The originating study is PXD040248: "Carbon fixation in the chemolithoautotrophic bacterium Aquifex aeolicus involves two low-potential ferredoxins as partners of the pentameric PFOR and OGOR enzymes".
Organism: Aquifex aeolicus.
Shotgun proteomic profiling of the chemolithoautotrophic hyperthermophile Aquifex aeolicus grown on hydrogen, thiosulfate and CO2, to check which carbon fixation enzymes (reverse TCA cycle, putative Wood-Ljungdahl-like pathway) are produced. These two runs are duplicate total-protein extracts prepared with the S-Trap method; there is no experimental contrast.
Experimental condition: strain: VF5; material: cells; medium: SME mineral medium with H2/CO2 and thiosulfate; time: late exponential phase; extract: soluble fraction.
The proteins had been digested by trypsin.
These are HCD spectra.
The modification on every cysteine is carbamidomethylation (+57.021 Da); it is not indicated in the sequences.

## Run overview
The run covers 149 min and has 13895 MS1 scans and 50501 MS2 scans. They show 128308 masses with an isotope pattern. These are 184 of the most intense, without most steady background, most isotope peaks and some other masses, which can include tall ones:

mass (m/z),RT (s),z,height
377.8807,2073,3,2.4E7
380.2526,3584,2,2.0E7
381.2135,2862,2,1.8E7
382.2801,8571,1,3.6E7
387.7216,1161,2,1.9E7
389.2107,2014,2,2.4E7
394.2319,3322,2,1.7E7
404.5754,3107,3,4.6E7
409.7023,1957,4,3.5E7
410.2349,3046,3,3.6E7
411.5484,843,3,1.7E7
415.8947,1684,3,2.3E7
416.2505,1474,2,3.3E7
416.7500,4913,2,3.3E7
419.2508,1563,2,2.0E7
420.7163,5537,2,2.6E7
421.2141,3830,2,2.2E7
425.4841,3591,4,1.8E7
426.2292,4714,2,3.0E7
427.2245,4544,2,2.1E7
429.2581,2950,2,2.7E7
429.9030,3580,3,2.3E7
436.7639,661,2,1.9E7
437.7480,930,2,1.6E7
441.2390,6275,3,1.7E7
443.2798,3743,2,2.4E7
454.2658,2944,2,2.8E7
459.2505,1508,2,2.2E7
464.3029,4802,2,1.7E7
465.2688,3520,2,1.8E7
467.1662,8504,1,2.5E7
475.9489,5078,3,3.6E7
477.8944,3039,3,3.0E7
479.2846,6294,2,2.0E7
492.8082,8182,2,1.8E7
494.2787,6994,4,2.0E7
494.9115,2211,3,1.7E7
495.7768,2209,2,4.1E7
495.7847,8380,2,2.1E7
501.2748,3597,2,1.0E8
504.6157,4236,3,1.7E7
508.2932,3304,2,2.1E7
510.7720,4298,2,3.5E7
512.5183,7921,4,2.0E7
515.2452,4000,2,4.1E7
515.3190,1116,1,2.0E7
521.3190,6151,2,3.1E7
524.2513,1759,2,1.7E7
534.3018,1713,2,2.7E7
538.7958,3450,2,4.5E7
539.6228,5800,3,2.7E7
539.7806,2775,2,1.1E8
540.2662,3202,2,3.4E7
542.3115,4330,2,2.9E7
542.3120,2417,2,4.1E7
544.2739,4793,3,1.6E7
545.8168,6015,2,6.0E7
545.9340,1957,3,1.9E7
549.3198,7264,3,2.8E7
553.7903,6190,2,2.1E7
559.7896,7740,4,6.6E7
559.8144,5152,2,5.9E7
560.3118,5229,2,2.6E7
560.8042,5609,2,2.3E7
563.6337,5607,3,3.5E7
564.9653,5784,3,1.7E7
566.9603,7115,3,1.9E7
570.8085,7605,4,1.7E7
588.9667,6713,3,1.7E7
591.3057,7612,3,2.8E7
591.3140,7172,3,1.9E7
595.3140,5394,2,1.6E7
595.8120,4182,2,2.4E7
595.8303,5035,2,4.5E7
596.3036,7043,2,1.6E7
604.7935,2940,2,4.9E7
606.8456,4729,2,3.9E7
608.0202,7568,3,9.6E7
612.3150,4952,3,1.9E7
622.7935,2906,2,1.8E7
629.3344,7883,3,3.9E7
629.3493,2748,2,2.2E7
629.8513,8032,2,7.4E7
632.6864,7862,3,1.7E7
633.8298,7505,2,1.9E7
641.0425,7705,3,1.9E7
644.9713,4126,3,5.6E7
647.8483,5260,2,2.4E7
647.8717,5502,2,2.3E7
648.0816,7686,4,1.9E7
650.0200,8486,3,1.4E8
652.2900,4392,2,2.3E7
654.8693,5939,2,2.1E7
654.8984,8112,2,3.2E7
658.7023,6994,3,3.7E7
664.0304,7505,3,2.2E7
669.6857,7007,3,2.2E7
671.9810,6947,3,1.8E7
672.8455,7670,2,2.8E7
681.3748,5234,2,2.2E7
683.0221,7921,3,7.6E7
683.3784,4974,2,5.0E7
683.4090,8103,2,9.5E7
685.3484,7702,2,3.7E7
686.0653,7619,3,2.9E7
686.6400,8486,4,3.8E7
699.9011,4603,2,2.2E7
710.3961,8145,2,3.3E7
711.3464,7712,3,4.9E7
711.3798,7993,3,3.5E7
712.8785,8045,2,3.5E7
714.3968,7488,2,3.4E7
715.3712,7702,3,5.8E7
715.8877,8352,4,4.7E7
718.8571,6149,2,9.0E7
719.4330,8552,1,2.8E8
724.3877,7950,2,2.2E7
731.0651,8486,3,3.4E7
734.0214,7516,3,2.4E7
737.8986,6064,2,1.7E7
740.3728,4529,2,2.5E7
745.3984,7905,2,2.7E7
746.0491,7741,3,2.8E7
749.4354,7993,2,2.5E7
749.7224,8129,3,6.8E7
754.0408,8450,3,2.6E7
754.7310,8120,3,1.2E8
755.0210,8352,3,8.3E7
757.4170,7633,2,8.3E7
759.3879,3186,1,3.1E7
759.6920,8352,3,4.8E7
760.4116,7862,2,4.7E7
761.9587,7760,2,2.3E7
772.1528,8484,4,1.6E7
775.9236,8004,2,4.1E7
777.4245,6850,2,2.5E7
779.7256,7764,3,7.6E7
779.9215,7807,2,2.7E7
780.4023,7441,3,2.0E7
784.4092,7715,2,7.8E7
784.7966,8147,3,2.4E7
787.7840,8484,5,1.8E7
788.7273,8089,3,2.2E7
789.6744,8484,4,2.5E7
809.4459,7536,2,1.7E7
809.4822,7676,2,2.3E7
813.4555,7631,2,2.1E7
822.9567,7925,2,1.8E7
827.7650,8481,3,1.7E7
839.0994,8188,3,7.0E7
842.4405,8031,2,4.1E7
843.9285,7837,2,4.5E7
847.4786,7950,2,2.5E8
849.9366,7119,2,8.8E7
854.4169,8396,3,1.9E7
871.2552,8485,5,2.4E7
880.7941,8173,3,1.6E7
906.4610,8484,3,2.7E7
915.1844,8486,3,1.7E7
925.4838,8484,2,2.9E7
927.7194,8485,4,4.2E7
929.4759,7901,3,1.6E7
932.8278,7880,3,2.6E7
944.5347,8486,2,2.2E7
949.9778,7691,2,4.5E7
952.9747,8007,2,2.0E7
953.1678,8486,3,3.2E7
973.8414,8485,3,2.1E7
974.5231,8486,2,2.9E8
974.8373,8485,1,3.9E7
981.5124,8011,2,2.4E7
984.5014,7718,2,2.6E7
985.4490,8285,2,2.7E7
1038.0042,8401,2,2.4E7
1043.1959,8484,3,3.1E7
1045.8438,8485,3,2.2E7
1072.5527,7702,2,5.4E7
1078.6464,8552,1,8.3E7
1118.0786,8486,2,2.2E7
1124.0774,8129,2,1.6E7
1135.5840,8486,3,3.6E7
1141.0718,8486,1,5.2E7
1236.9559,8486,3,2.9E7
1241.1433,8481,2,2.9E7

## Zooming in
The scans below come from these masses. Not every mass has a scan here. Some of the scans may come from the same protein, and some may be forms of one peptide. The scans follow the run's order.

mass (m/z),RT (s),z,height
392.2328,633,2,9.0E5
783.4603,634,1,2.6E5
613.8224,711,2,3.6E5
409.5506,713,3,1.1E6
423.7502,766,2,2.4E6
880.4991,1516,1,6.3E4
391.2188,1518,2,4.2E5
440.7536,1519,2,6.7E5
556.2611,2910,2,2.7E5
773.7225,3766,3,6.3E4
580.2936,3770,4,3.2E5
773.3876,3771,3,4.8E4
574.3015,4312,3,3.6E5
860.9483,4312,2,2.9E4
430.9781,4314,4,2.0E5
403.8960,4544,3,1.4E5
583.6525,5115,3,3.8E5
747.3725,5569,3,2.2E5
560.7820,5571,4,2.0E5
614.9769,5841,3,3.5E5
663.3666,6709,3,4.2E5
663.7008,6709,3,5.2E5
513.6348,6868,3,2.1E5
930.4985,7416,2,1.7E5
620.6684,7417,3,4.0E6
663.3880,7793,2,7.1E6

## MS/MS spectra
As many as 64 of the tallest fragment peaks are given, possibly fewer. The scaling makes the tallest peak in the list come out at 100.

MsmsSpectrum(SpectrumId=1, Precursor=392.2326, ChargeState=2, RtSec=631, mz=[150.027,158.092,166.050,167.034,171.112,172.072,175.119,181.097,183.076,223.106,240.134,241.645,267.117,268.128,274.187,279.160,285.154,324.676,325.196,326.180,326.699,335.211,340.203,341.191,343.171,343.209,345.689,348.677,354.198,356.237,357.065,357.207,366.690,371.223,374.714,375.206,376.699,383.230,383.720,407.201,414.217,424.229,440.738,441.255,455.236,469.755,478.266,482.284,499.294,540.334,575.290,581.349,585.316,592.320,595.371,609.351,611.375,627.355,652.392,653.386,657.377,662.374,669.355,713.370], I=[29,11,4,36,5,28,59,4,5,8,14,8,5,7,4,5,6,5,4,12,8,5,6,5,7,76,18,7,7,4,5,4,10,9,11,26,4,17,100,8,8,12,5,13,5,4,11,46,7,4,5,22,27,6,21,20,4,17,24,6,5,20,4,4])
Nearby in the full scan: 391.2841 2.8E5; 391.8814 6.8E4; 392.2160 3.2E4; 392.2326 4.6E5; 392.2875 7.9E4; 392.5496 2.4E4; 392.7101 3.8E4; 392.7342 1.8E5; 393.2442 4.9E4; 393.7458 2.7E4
Sequence: NGLRPAR (95%)
Ions assigned: y1-NH3 (158.092); internal-GL (171.112); b2 (172.072); y1 (175.119); y4-NH3 2+ (241.645); b3-NH3 (268.128); b3 (285.154); y3-H2O (325.196); y3-NH3 (326.180); y6-NH3 2+ (326.699); y6 2+ (335.211); y3 (343.209); p-H2O 2+ (383.230); p-NH3 2+ (383.720); b4-NH3 (424.229); b4 (441.255); y4-NH3 (482.284); a6 (581.349); b6-NH3 (592.320); y5-NH3 (595.371); b6 (609.351); y6-NH3 (652.392)

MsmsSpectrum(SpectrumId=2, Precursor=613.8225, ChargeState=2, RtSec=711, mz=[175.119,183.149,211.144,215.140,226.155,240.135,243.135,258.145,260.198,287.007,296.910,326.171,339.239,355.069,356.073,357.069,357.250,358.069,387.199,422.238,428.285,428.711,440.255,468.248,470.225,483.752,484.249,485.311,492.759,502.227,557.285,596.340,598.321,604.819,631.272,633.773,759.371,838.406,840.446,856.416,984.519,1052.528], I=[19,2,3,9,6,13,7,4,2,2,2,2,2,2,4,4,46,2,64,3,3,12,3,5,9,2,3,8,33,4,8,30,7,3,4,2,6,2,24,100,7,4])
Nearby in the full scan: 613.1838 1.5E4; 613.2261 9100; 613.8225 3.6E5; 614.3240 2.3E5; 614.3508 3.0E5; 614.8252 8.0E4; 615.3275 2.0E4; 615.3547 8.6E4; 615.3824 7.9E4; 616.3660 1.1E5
Sequence: LEKPKEDPDR (99%)
Ions assigned: y1 (175.119); a2 (215.140); internal-KP (226.155); internal-EK-H2O (240.135); b2 (243.135); internal-EK (258.145); y3 (387.199); y7 2+ (428.711); internal-PKED (470.225); y8-H2O 2+ (483.752); y8-NH3 2+ (484.249); y8 2+ (492.759); y4 (502.227); y9 2+ (557.285); p-H2O 2+ (604.819); y5 (631.272); y6 (759.371); y7-H2O (838.406); b7 (840.446); y7 (856.416); y8 (984.519); b9 (1052.528)

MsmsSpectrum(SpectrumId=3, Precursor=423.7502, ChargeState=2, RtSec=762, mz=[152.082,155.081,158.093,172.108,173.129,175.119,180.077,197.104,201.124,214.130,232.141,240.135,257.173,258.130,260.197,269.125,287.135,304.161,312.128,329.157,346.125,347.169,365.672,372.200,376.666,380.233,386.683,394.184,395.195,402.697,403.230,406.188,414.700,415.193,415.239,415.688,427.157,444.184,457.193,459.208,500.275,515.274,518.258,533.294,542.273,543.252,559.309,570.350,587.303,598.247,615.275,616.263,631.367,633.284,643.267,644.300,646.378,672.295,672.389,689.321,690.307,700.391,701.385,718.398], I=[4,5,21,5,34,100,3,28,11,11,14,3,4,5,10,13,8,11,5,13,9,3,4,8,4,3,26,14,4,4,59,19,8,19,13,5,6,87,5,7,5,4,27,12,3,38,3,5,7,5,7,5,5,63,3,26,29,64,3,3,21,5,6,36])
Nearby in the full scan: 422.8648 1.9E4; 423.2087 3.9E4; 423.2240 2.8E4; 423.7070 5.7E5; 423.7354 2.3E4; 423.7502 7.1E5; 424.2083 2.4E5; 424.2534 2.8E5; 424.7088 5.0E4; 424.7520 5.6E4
Sequence: KSEEILK (45%) / another sequence or form (55%)
Ions assigned: y2 (260.197); p-NH3 2+ (415.239); b4-NH3 (457.193); a5 (559.309); b5 (587.303); y5 (631.367); a6 (672.389); b6 (700.391); y6 (718.398)

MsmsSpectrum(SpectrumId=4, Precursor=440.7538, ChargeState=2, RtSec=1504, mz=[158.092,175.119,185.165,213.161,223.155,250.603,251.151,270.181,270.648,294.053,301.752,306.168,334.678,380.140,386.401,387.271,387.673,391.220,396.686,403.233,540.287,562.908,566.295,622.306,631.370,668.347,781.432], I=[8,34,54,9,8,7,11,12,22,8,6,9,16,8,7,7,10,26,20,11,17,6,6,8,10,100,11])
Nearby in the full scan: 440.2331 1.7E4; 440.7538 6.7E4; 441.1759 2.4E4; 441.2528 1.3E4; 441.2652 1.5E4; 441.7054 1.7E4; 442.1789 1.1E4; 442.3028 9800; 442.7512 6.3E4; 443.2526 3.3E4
Sequence: VIGAHLDR (99%)
Ions assigned: y1-NH3 (158.092); y1 (175.119); a2 (185.165); b2 (213.161); internal-HL-CO (223.155); internal-HL (251.151); b3 (270.181); y4 2+ (270.648); y5 2+ (306.168); y6 2+ (334.678); y7 2+ (391.220); y3 (403.233); y4 (540.287); y6 (668.347); y7 (781.432)

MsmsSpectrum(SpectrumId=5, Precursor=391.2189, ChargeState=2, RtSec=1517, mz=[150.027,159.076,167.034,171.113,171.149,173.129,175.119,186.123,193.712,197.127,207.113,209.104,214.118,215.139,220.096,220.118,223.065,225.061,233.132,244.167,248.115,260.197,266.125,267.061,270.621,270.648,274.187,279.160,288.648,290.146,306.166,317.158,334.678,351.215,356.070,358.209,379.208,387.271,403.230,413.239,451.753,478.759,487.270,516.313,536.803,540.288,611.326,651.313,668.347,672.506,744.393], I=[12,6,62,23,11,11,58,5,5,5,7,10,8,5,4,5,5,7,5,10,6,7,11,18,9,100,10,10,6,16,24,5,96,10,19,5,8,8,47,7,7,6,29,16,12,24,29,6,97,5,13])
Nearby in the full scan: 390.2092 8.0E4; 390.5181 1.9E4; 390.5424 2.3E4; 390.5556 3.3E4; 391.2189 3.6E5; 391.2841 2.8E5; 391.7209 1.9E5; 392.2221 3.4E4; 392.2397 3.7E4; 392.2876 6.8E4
Compared with scan 4, this peptide measures about 99.07 Da lighter. Shared peaks include scan 4's y1, y3, y4, y4 2+, y5 2+, y6 and y6 2+. Shifted by that mass: that scan's b3 to 171.113 (b2 here).
Sequence: IGAHLDR (99%)
Ions assigned: b2 (171.113); y1 (175.119); internal-AH (209.104); internal-GAH (266.125); y4 2+ (270.648); y2 (290.146); y5 2+ (306.166); y6 2+ (334.678); a4 (351.215); b4 (379.208); y3 (403.230); y4 (540.288); y5 (611.326); y6 (668.347)

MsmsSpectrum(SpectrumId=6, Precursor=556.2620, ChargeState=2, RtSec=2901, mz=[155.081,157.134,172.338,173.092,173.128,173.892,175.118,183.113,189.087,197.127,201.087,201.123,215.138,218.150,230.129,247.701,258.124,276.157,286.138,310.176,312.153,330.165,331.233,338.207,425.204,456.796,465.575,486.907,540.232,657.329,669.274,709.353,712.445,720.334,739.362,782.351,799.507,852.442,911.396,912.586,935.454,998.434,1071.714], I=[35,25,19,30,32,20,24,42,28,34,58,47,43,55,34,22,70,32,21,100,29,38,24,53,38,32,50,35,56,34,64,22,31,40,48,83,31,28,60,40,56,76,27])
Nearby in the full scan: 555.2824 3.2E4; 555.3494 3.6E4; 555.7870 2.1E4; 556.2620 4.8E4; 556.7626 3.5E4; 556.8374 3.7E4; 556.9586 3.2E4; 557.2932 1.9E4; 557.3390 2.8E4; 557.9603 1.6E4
Sequence: LSEIEN[Deamidated]DYK (99%)
Ions assigned: a2 (173.128); b2-H2O (183.113); b2 (201.123); y2 (310.176); b3-H2O (312.153); b3 (330.165); y3 (425.204); y4 (540.232); y5 (669.274); y6 (782.351); y7 (911.396); y8 (998.434)

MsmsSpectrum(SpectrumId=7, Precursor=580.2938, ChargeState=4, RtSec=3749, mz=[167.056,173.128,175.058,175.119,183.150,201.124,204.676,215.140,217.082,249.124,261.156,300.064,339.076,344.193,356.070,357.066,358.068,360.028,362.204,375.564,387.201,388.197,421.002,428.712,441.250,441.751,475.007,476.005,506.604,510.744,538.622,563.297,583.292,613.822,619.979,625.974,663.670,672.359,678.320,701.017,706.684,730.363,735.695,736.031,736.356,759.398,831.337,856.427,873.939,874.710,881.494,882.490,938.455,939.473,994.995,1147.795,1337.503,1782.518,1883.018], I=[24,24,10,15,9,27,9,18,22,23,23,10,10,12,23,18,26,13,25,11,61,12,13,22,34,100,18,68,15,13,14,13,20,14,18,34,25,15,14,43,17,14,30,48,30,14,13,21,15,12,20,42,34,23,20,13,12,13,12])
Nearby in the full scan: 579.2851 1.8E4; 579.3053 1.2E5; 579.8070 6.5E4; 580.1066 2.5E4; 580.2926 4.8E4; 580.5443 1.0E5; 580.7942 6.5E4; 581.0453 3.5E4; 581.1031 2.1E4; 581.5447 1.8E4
Relative to scan 2, the neutral mass is about 1091.52 Da heavier. Recurring here: scan 2's y1, y3, y7 and y7 2+.
Sequence: LSEIENDYKLEKPKEDPDR (99%)
Ions assigned: a2 (173.128); y1 (175.119); b2 (201.124); y3 (387.201); y7 2+ (428.712); y12 3+ (506.604); b14 3+ (563.297); y10 2+ (613.822); y15 3+ (625.974); y16 3+ (663.670); y17 3+ (706.684); y18 3+ (735.695); y18 3+ isotope (736.031); y12 2+ (759.398); y7 (856.427); y14 2+ (873.939); y15 2+ (938.455); y16 2+ (994.995)

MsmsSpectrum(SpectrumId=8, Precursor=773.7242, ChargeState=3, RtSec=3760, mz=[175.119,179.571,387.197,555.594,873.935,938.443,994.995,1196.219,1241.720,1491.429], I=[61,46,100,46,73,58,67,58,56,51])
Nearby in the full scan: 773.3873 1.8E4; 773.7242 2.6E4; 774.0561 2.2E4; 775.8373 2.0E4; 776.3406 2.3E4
Sequence: LSEIENDYKLEKPKEDPDR via the M+1 peak (90%)
Ions assigned: y1 (175.119); y3 (387.197); y14 2+ (873.935); y16 2+ (994.995)

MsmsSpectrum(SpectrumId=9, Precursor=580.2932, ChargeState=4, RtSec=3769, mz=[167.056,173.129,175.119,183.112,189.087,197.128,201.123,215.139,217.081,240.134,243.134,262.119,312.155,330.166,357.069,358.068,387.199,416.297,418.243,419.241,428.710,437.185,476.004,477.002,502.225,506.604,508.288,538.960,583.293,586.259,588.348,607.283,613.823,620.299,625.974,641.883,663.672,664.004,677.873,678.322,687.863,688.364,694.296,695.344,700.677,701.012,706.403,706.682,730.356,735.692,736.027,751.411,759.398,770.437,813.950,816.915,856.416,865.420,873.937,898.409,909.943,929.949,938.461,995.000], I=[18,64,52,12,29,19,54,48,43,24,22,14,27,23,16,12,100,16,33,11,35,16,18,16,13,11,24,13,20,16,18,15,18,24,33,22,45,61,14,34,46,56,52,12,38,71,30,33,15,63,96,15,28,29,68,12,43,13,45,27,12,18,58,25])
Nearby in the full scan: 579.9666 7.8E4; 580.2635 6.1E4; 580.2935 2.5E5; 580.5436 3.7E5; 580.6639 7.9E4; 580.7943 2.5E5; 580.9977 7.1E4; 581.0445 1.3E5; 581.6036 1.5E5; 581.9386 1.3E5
The same precursor as scan 7 and at about the same time. Shared peaks include scan 7's y12 3+, y14 2+, y15 2+, y15 3+, y16 2+, y16 3+, y17 3+ and y18 3+.
Sequence: LSEIENDYKLEKPKEDPDR (99%)
Ions assigned: a2 (173.129); y1 (175.119); b2-H2O (183.112); internal-SE-CO (189.087); b2 (201.123); internal-EI-CO (215.139); internal-SE (217.081); internal-EI (243.134); b3-H2O (312.155); b3 (330.166); y3 (387.199); y7 2+ (428.710); y4 (502.225); y12 3+ (506.604); y10 2+ (613.823); y15 3+ (625.974); y16 3+ (663.672); y16 3+ isotope (664.004); y11 2+ (677.873); y17 3+ (706.682); y18 3+ (735.692); y18 3+ isotope (736.027); y12 2+ (759.398); y13 2+ (816.915); y7 (856.416); y14-NH3 2+ (865.420); y14 2+ (873.937); y15-NH3 2+ (929.949); y15 2+ (938.461); y16 2+ (995.000)

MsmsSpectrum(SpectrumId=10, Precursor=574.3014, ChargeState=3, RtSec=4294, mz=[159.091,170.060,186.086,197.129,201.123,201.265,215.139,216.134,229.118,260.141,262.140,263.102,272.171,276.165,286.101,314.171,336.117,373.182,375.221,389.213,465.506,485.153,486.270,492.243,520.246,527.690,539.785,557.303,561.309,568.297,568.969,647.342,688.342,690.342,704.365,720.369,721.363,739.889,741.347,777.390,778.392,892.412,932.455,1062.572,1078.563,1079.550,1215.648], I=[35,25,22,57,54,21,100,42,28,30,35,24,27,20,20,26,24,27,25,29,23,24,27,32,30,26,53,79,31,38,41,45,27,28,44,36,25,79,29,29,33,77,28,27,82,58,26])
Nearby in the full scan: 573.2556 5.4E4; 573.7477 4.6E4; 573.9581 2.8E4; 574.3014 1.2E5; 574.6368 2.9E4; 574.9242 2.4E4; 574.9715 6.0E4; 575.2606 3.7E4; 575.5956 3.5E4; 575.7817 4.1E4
Sequence: ELANSKPYKEWLDK (99%)
Ions assigned: imm W (159.091); a2 (215.139); y2 (262.140); b3 (314.171); y3 (375.221); y8 2+ (539.785); y4 (561.309); p-H2O 3+ (568.297); y10 2+ (647.342); y5 (690.342); y11 2+ (704.365); y12 2+ (739.889); y8 (1078.563)

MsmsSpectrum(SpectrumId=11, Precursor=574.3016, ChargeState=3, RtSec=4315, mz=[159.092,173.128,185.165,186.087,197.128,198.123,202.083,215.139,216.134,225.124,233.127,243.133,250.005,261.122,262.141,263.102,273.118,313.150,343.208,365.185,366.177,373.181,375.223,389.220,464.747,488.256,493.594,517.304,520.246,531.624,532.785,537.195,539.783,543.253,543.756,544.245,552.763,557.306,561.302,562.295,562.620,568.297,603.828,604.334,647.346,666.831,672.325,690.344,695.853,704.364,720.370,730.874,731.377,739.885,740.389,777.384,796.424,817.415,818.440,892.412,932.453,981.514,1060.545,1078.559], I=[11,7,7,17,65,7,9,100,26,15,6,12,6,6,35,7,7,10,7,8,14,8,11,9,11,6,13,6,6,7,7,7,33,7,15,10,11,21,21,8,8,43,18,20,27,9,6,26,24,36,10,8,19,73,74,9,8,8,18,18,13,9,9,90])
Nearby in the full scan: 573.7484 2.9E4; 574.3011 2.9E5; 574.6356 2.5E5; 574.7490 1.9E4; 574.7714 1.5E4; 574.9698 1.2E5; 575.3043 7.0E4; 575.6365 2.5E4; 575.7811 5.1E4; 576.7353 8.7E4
Same precursor as scan 10 and at about the same time. Shared peaks include that scan's y3, y4, y5, y8, y8 2+, y10 2+, y11 2+ and y12 2+.
Sequence: ELANSKPYKEWLDK (99%)
Ions assigned: imm W (159.092); internal-AN (186.087); internal-SK-H2O (198.123); internal-NS (202.083); a2 (215.139); internal-SK (216.134); b2-H2O (225.124); internal-PY-CO (233.127); b2 (243.133); internal-PY (261.122); y2 (262.141); internal-ANS (273.118); y3 (375.223); internal-KPY (389.220); y12 3+ (493.594); y8 2+ (539.783); internal-KEWL (557.306); y4 (561.302); p-H2O 3+ (568.297); y9 2+ (603.828); y9 2+ isotope (604.334); y10 2+ (647.346); y5-H2O (672.325); y5 (690.344); y11-NH3 2+ (695.853); y11 2+ (704.364); y12-H2O 2+ (730.874); y12-NH3 2+ (731.377); y12 2+ (739.885); b7 (740.389); y13 2+ (796.424); y6 (818.440); y7 (981.514); y8-H2O (1060.545); y8 (1078.559)

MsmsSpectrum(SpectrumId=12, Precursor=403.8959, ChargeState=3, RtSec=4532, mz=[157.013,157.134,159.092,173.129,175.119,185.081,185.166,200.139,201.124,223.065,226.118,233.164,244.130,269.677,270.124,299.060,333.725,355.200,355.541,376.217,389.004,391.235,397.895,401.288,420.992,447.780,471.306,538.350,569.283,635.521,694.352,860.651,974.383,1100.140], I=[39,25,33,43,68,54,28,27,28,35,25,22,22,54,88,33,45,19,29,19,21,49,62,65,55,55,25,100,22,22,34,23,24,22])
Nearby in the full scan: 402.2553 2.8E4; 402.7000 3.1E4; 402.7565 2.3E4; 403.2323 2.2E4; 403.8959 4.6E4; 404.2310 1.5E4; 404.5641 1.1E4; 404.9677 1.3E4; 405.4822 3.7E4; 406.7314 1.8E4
Sequence: EWLDKHLLR (99%)
Ions assigned: imm W (159.092); y1 (175.119); internal-DK (244.130); y4 2+ (269.677); y5 2+ (333.725); y6 2+ (391.235); p-H2O 3+ (397.895); y3 (401.288); y7 2+ (447.780); y4 (538.350)

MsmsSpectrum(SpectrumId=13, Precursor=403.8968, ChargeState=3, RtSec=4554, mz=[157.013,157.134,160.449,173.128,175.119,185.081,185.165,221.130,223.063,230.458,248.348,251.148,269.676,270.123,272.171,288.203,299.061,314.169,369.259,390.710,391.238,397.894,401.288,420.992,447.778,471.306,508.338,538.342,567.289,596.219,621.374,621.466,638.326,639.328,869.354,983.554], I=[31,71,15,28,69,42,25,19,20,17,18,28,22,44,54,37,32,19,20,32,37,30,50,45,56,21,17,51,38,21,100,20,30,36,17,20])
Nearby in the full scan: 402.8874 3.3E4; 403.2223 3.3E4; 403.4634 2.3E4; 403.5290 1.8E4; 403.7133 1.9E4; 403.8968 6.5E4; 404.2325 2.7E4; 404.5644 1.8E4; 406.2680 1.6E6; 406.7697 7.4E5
The same precursor as scan 12 and at about the same time. Shared peaks include that scan's y1, y3, y4, y4 2+, y6 2+ and y7 2+.
Sequence: EWLDKHLLR (99%)
Ions assigned: y1 (175.119); y4 2+ (269.676); y2 (288.203); y6 2+ (391.238); p-H2O 3+ (397.894); y3 (401.288); y7 2+ (447.778); y4 (538.342)

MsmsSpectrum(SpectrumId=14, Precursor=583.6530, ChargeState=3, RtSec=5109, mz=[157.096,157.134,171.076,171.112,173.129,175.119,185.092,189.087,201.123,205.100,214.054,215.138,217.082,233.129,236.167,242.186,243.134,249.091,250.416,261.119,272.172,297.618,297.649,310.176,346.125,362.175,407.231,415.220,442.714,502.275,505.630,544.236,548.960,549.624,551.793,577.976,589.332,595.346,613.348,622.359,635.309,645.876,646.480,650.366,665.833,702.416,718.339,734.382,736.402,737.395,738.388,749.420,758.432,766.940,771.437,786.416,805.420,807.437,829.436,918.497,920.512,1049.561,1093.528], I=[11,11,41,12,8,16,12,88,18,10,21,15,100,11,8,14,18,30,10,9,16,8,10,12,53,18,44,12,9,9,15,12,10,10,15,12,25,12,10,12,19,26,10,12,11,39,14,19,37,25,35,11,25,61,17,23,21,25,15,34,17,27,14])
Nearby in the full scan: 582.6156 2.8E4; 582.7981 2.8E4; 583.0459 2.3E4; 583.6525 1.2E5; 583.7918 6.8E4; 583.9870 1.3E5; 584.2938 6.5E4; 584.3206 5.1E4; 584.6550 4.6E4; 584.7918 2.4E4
Sequence: SEEILKELANSKPYK (99%)
Ions assigned: a2 (189.087); internal-EI-CO (215.138); b2 (217.082); internal-LK (242.186); internal-EI (243.134); y2 (310.176); b3 (346.125); y3 (407.231); b7 2+ (415.220); p-NH3 3+ (577.976); y10 2+ (589.332); y5 (622.359); y11 2+ (645.876); y12 2+ (702.416); y6 (736.402); y13-NH3 2+ (758.432); y13 2+ (766.940); y7 (807.437); b7 (829.436); y8 (920.512); y9 (1049.561)

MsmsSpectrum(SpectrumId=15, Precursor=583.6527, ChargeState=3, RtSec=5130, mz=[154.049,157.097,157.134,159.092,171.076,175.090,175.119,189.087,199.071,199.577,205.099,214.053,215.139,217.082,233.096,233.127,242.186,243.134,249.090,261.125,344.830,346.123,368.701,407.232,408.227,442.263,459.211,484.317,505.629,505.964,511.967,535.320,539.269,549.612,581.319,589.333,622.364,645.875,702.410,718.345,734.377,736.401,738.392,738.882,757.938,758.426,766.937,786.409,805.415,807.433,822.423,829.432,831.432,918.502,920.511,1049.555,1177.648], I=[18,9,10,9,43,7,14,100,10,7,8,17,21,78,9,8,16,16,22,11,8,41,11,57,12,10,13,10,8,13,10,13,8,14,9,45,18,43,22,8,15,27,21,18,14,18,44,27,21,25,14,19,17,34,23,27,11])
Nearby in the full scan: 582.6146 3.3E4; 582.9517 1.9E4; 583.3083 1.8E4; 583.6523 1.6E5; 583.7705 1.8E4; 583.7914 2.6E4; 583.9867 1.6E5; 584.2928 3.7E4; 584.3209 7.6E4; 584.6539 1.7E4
Same precursor as scan 14 and at about the same time. Shared peaks include that scan's y6, y7, y8, y9, y10 2+, y11 2+, y12 2+ and y13 2+.
Sequence: SEEILKELANSKPYK (99%)
Ions assigned: a2 (189.087); b2-H2O (199.071); internal-EI-CO (215.139); b2 (217.082); internal-PY-CO (233.127); internal-LK (242.186); internal-EI (243.134); internal-PY (261.125); b3 (346.123); y6 2+ (368.701); y3 (407.232); internal-KELA (442.263); b4 (459.211); y4 (535.320); y10 2+ (589.333); y5 (622.364); y11 2+ (645.875); y12 2+ (702.410); y6 (736.401); y13-H2O 2+ (757.938); y13-NH3 2+ (758.426); y13 2+ (766.937); y7 (807.433); b7 (829.432); y8 (920.511); y9 (1049.555); y10 (1177.648)

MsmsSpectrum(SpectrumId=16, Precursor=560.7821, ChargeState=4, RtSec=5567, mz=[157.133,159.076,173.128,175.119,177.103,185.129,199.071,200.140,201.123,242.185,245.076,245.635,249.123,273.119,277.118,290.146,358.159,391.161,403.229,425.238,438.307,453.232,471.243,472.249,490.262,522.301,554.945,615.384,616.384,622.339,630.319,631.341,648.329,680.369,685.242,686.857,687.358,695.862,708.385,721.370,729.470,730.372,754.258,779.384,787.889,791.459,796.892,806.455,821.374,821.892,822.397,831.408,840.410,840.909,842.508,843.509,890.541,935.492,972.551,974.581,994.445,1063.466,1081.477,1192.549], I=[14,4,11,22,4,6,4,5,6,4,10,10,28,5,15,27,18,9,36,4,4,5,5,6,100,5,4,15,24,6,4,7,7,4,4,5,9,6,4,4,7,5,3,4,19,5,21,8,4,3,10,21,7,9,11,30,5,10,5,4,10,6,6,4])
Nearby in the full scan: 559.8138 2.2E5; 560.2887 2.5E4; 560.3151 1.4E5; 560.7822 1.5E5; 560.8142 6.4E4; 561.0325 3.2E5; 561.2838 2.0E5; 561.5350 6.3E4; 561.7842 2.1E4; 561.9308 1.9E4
Sequence: EDLIKPLVSHEESDSASLDR (99%)
Ions assigned: internal-SA (159.076); internal-SL-CO (173.128); y1 (175.119); internal-SL (201.123); internal-IK (242.185); b2 (245.076); y4 2+ (245.635); y2-NH3 (273.119); y2 (290.146); b3 (358.159); y3 (403.229); internal-KPLV (438.307); b4-H2O (453.232); b4 (471.243); y4-H2O (472.249); y4 (490.262); b11-H2O 2+ (622.339); y6-H2O (630.319); b11 2+ (631.341); y6 (648.329); b12-H2O 2+ (686.857); b12-H2O 2+ isotope (687.358); b12 2+ (695.862); b13-H2O 2+ (730.372); b14-H2O 2+ (787.889); b7-H2O (791.459); b14 2+ (796.892); b15-H2O 2+ (831.408); b15 2+ (840.410); b15 2+ isotope (840.909); b8-H2O (890.541)

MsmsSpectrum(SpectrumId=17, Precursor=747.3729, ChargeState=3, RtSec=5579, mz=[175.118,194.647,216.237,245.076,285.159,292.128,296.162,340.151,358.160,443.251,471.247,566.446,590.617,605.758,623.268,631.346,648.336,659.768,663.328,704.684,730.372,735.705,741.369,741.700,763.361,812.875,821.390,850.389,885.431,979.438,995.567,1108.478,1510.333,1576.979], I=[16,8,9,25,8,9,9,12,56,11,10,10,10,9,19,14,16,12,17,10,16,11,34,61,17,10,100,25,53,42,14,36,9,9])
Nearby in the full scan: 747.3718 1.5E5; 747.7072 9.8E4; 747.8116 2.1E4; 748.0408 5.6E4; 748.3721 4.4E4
The same neutral mass as scan 16, at another charge and at about the same time. Shared peaks include scan 16's b2, b3, b4, b11 2+, y1 and y6.
Sequence: EDLIKPLVSHEESDSASLDR (99%)
Ions assigned: y1 (175.118); b2 (245.076); b3-H2O (340.151); b3 (358.160); a4 (443.251); b4 (471.247); y11 2+ (623.268); b11 2+ (631.346); y6 (648.336); b13-H2O 2+ (730.372); p-H2O 3+ (741.369); p-NH3 3+ (741.700); y7 (763.361); y15-NH3 2+ (812.875); y15 2+ (821.390); y8 (850.389); y16 2+ (885.431); y9 (979.438); b9 (995.567); y10 (1108.478)

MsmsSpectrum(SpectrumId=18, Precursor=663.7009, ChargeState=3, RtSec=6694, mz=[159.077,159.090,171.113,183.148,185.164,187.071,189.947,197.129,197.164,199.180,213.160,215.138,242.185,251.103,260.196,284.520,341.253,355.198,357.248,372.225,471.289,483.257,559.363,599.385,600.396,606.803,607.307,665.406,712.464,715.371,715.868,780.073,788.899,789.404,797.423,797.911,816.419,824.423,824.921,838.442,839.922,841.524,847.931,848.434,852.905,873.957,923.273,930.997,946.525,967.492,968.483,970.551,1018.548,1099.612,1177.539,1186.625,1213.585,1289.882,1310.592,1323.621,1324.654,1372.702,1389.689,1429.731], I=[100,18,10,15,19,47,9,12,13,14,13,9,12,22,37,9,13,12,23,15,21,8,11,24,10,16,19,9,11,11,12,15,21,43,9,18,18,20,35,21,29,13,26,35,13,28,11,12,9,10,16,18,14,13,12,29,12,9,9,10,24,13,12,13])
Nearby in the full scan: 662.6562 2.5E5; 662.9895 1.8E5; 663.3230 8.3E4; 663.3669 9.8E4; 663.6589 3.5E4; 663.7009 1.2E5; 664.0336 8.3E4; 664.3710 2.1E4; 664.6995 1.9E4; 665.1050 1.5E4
Sequence: KLVAFGWSEEEIKNPIK via the M+1 peak (99%)
Ions assigned: imm W (159.090); b2 (242.185); y2 (260.196); b3 (341.253); y3 (357.248); y4 (471.289); b5 (559.363); y5 (599.385); y6 (712.464); y12 2+ (715.371); y12 2+ isotope (715.868); y13 2+ (788.899); y13 2+ isotope (789.404); b14 2+ (816.419); y14 2+ (824.423); y14 2+ isotope (824.921); y7 (841.524); y15 2+ (873.957); y8 (970.551); b9 (1018.548); y9 (1099.612); y10 (1186.625); y11 (1372.702); b12 (1389.689); y12 (1429.731)

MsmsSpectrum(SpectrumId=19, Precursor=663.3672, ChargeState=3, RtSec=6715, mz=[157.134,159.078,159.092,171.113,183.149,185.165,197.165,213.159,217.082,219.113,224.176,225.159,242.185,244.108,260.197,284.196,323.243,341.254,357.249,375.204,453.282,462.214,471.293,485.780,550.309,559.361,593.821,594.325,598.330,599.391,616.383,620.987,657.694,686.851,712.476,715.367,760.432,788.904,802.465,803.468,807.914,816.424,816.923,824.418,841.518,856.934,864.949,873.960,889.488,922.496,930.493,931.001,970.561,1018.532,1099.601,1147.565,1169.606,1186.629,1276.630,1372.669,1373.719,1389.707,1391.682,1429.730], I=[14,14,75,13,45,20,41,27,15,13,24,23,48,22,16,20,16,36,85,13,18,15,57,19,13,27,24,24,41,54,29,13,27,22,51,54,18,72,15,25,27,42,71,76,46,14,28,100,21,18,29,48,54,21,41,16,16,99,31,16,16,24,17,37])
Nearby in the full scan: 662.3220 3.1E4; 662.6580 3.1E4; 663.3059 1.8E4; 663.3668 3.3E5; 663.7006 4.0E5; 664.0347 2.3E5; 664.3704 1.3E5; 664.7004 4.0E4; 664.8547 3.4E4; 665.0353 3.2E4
Sequence: KLVAFGWSEEEIKNPIK (99%)
Ions assigned: imm W (159.092); internal-VA (171.113); internal-LV-CO (185.165); internal-LV (213.159); internal-SE (217.082); internal-AF (219.113); b2-H2O (224.176); b2-NH3 (225.159); b2 (242.185); internal-GW (244.108); y2 (260.197); internal-LVA (284.196); b3-H2O (323.243); b3 (341.254); y3 (357.249); internal-VAFG (375.204); y4-H2O (453.282); internal-AFGW (462.214); y4 (471.293); y8 2+ (485.780); y9 2+ (550.309); b5 (559.361); y10 2+ (593.821); y10 2+ isotope (594.325); y5 (599.391); b6 (616.383); p-NH3 3+ (657.694); y11 2+ (686.851); y6 (712.476); y12 2+ (715.367); y13 2+ (788.904); b7 (802.465); b14-NH3 2+ (807.914); b14 2+ (816.424); b14 2+ isotope (816.923); y14 2+ (824.418); y7 (841.518); b15 2+ (864.949); y15 2+ (873.960); b8 (889.488); y16 2+ (930.493); y16 2+ isotope (931.001); y8 (970.561); b9 (1018.532); y9 (1099.601); b10 (1147.565); y10-NH3 (1169.606); y10 (1186.629); b11 (1276.630); b12-NH3 (1372.669); b12 (1389.707); y12 (1429.730)

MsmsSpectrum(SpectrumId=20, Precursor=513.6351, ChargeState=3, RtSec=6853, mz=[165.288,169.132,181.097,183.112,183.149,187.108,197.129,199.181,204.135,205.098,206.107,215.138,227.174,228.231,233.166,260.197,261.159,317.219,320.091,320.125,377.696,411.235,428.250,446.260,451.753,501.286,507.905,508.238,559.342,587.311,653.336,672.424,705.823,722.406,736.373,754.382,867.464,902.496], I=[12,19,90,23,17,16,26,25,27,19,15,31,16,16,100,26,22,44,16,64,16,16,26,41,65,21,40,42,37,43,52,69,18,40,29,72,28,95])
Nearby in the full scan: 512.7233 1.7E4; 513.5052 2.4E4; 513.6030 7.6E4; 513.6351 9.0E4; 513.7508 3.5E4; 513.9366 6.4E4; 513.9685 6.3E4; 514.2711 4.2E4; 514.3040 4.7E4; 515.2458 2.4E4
Sequence: GRLGPGDTILIELGK (99%)
Ions assigned: y2-NH3 (187.108); y2 (204.135); y3 (317.219); b8 2+ (377.696); y4-H2O (428.250); y4 (446.260); y5 (559.342); b7 (653.336); y6 (672.424); b8-H2O (736.373); b8 (754.382); b9 (867.464)

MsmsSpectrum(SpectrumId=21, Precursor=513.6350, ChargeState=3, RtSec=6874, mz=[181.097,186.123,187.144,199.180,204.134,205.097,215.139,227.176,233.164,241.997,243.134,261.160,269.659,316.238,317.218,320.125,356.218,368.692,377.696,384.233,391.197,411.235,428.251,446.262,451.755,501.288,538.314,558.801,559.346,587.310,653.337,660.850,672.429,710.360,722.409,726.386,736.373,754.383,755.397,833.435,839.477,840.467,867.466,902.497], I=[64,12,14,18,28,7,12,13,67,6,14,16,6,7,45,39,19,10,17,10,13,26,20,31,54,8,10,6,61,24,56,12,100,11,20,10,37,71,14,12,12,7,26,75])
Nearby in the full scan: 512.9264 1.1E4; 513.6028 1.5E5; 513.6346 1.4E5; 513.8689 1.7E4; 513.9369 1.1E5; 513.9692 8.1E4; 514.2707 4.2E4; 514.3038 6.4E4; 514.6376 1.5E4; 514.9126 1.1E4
Same precursor as scan 20 and at about the same time. Recurring here: scan 20's b8, b8 2+, b9, y2, y3, y4, y5 and y6.
Sequence: GRLGPGDTILIELGK (99%)
Ions assigned: y2-H2O (186.123); internal-TI-CO (187.144); internal-IL-CO (199.180); y2 (204.134); internal-TI (215.139); internal-IL (227.176); internal-IE (243.134); b6 2+ (269.659); y3 (317.218); internal-LIE (356.218); b8-H2O 2+ (368.692); b8 2+ (377.696); b4 (384.233); y4-H2O (428.251); y4 (446.262); b6 (538.314); y5 (559.346); b7 (653.337); y6 (672.429); a8 (726.386); b8-H2O (736.373); b8 (754.383); a9 (839.477); b9 (867.466)

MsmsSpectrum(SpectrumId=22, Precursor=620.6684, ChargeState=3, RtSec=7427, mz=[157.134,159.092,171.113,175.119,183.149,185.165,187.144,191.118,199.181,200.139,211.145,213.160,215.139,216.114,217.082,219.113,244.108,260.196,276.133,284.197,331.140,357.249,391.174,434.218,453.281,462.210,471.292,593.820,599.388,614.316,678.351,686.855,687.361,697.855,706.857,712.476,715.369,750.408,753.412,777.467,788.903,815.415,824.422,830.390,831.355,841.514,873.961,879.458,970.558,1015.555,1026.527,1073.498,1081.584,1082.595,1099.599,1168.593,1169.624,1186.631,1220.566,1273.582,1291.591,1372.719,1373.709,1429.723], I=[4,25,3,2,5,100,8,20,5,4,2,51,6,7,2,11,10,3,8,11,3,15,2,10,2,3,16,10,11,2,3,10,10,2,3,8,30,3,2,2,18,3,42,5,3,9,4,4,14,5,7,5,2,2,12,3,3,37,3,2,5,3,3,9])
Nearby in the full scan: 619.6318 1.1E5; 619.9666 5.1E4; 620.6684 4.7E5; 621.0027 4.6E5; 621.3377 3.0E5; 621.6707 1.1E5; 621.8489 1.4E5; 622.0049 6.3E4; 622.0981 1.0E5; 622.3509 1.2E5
Against scan 19, the neutral mass is about 128.10 Da lighter. Recurring here: scan 19's y10, y10 2+, y11 2+, y12, y12 2+, y13 2+, y14 2+ and y15 2+. Moved by the same mass: that scan's b3 to 213.160 (b2 here).
Sequence: LVAFGWSEEEIKNPIK (99%)
Ions assigned: imm W (159.092); internal-VA (171.113); internal-PI-CO (183.149); a2 (185.165); internal-AF-CO (191.118); internal-PI (211.145); b2 (213.160); internal-GW-CO (216.114); internal-SE (217.082); internal-AF (219.113); internal-GW (244.108); y2 (260.196); internal-AFG (276.133); b3 (284.197); internal-GWS (331.140); y3 (357.249); internal-FGW (391.174); y4-H2O (453.281); internal-AFGW (462.210); y4 (471.292); y10 2+ (593.820); y5 (599.388); y11-NH3 2+ (678.351); y11 2+ (686.855); y11 2+ isotope (687.361); y12-NH3 2+ (706.857); y6 (712.476); y12 2+ (715.369); y13 2+ (788.903); y14-H2O 2+ (815.415); y14 2+ (824.422); y7 (841.514); y15 2+ (873.961); y8 (970.558); y9-H2O (1081.584); y9-H2O isotope (1082.595); y9 (1099.599); y10 (1186.631); y11 (1372.719); y12 (1429.723)

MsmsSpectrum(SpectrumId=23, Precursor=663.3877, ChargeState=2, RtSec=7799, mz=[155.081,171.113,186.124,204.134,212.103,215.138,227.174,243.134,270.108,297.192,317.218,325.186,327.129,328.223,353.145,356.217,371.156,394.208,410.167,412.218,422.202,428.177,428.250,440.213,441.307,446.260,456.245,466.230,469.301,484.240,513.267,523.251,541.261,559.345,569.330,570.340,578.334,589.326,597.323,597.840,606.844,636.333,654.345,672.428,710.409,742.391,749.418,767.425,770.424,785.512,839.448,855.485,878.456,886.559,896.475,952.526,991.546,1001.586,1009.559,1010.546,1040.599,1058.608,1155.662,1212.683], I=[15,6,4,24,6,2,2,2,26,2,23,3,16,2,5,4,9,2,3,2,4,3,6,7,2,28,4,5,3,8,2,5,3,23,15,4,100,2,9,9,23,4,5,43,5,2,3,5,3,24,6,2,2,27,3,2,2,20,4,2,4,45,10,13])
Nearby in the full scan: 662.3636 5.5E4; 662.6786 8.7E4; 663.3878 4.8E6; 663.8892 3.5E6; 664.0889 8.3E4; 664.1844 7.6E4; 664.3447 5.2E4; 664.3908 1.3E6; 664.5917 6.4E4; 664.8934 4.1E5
Compared with scan 21, this peptide measures about 213.12 Da lighter. Recurring here: scan 21's y2, y3, y4, y5 and y6. Shifted by that mass: that scan's b4 to 171.113 (b2 here), b6 to 325.186 (b4 here), b7 to 440.213 (b5 here), b8 to 541.261 (b6 here), b9 to 654.345 (b7 here).
Sequence: LGPGDTILIELGK (99%)
Ions assigned: internal-GP (155.081); b2 (171.113); y2-H2O (186.124); y2 (204.134); internal-GPG (212.103); internal-TI (215.138); internal-IL (227.174); internal-IE (243.134); internal-PGD (270.108); a4 (297.192); y3 (317.218); b4 (325.186); internal-GPGD (327.129); internal-TIL (328.223); internal-LIE (356.217); internal-PGDT (371.156); a5 (412.218); b5-H2O (422.202); y4-H2O (428.250); b5 (440.213); internal-TILI (441.307); y4 (446.260); internal-ILIE (469.301); internal-PGDTI (484.240); a6 (513.267); b6-H2O (523.251); b6 (541.261); y5 (559.345); y11-H2O 2+ (569.330); y11 2+ (578.334); internal-PGDTIL (597.323); y12-H2O 2+ (597.840); y12 2+ (606.844); b7-H2O (636.333); b7 (654.345); y6 (672.428); b8-H2O (749.418); b8 (767.425); y7 (785.512); y8 (886.559); b10-H2O (991.546); y9 (1001.586); b10 (1009.559); y10-H2O (1040.599); y10 (1058.608); y11 (1155.662); y12 (1212.683)

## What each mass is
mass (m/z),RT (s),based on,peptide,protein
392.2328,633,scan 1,NGLRPAR,gltB
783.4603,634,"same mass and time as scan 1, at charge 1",NGLRPAR,gltB
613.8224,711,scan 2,LEKPKEDPDR,gltB
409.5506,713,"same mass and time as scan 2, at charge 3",LEKPKEDPDR,gltB
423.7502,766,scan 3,KSEEILK (only a guess),"gltB, if the peptide is right"
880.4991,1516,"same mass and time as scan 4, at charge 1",VIGAHLDR,gltB
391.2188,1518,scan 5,IGAHLDR,gltB
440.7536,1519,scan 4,VIGAHLDR,gltB
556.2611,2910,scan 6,LSEIEN[Deamidated]DYK,gltB
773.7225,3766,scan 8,LSEIENDYKLEKPKEDPDR via the M+1 peak,gltB
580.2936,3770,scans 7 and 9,LSEIENDYKLEKPKEDPDR,gltB
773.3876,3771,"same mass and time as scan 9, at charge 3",LSEIENDYKLEKPKEDPDR,gltB
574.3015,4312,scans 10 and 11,ELANSKPYKEWLDK,gltB
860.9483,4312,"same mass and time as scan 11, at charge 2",ELANSKPYKEWLDK,gltB
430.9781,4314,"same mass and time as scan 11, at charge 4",ELANSKPYKEWLDK,gltB
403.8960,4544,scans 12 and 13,EWLDKHLLR,gltB
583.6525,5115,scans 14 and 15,SEEILKELANSKPYK,gltB
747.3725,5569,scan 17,EDLIKPLVSHEESDSASLDR,gltB
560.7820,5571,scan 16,EDLIKPLVSHEESDSASLDR,gltB
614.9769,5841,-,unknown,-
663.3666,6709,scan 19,KLVAFGWSEEEIKNPIK,gltB
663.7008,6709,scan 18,KLVAFGWSEEEIKNPIK via the M+1 peak,gltB
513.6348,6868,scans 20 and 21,GRLGPGDTILIELGK,gltB
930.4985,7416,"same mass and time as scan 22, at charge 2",LVAFGWSEEEIKNPIK,gltB
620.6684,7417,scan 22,LVAFGWSEEEIKNPIK,gltB
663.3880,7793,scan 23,LGPGDTILIELGK,gltB

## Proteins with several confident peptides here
- Scans 1, 2, 4, 5, 6, 7, 8, 9, 10, 11, 12, 13, 14, 15, 16, 17, 18, 19, 20, 21, 22 and 23: 14 peptides of Glutamate synthase [NADPH] large chain (gltB, O67512). These scans cover residues 256-275, 336-350, 379-393, 399-441 and 444-460 of its 1493 residues. Scan 3 may belong here too.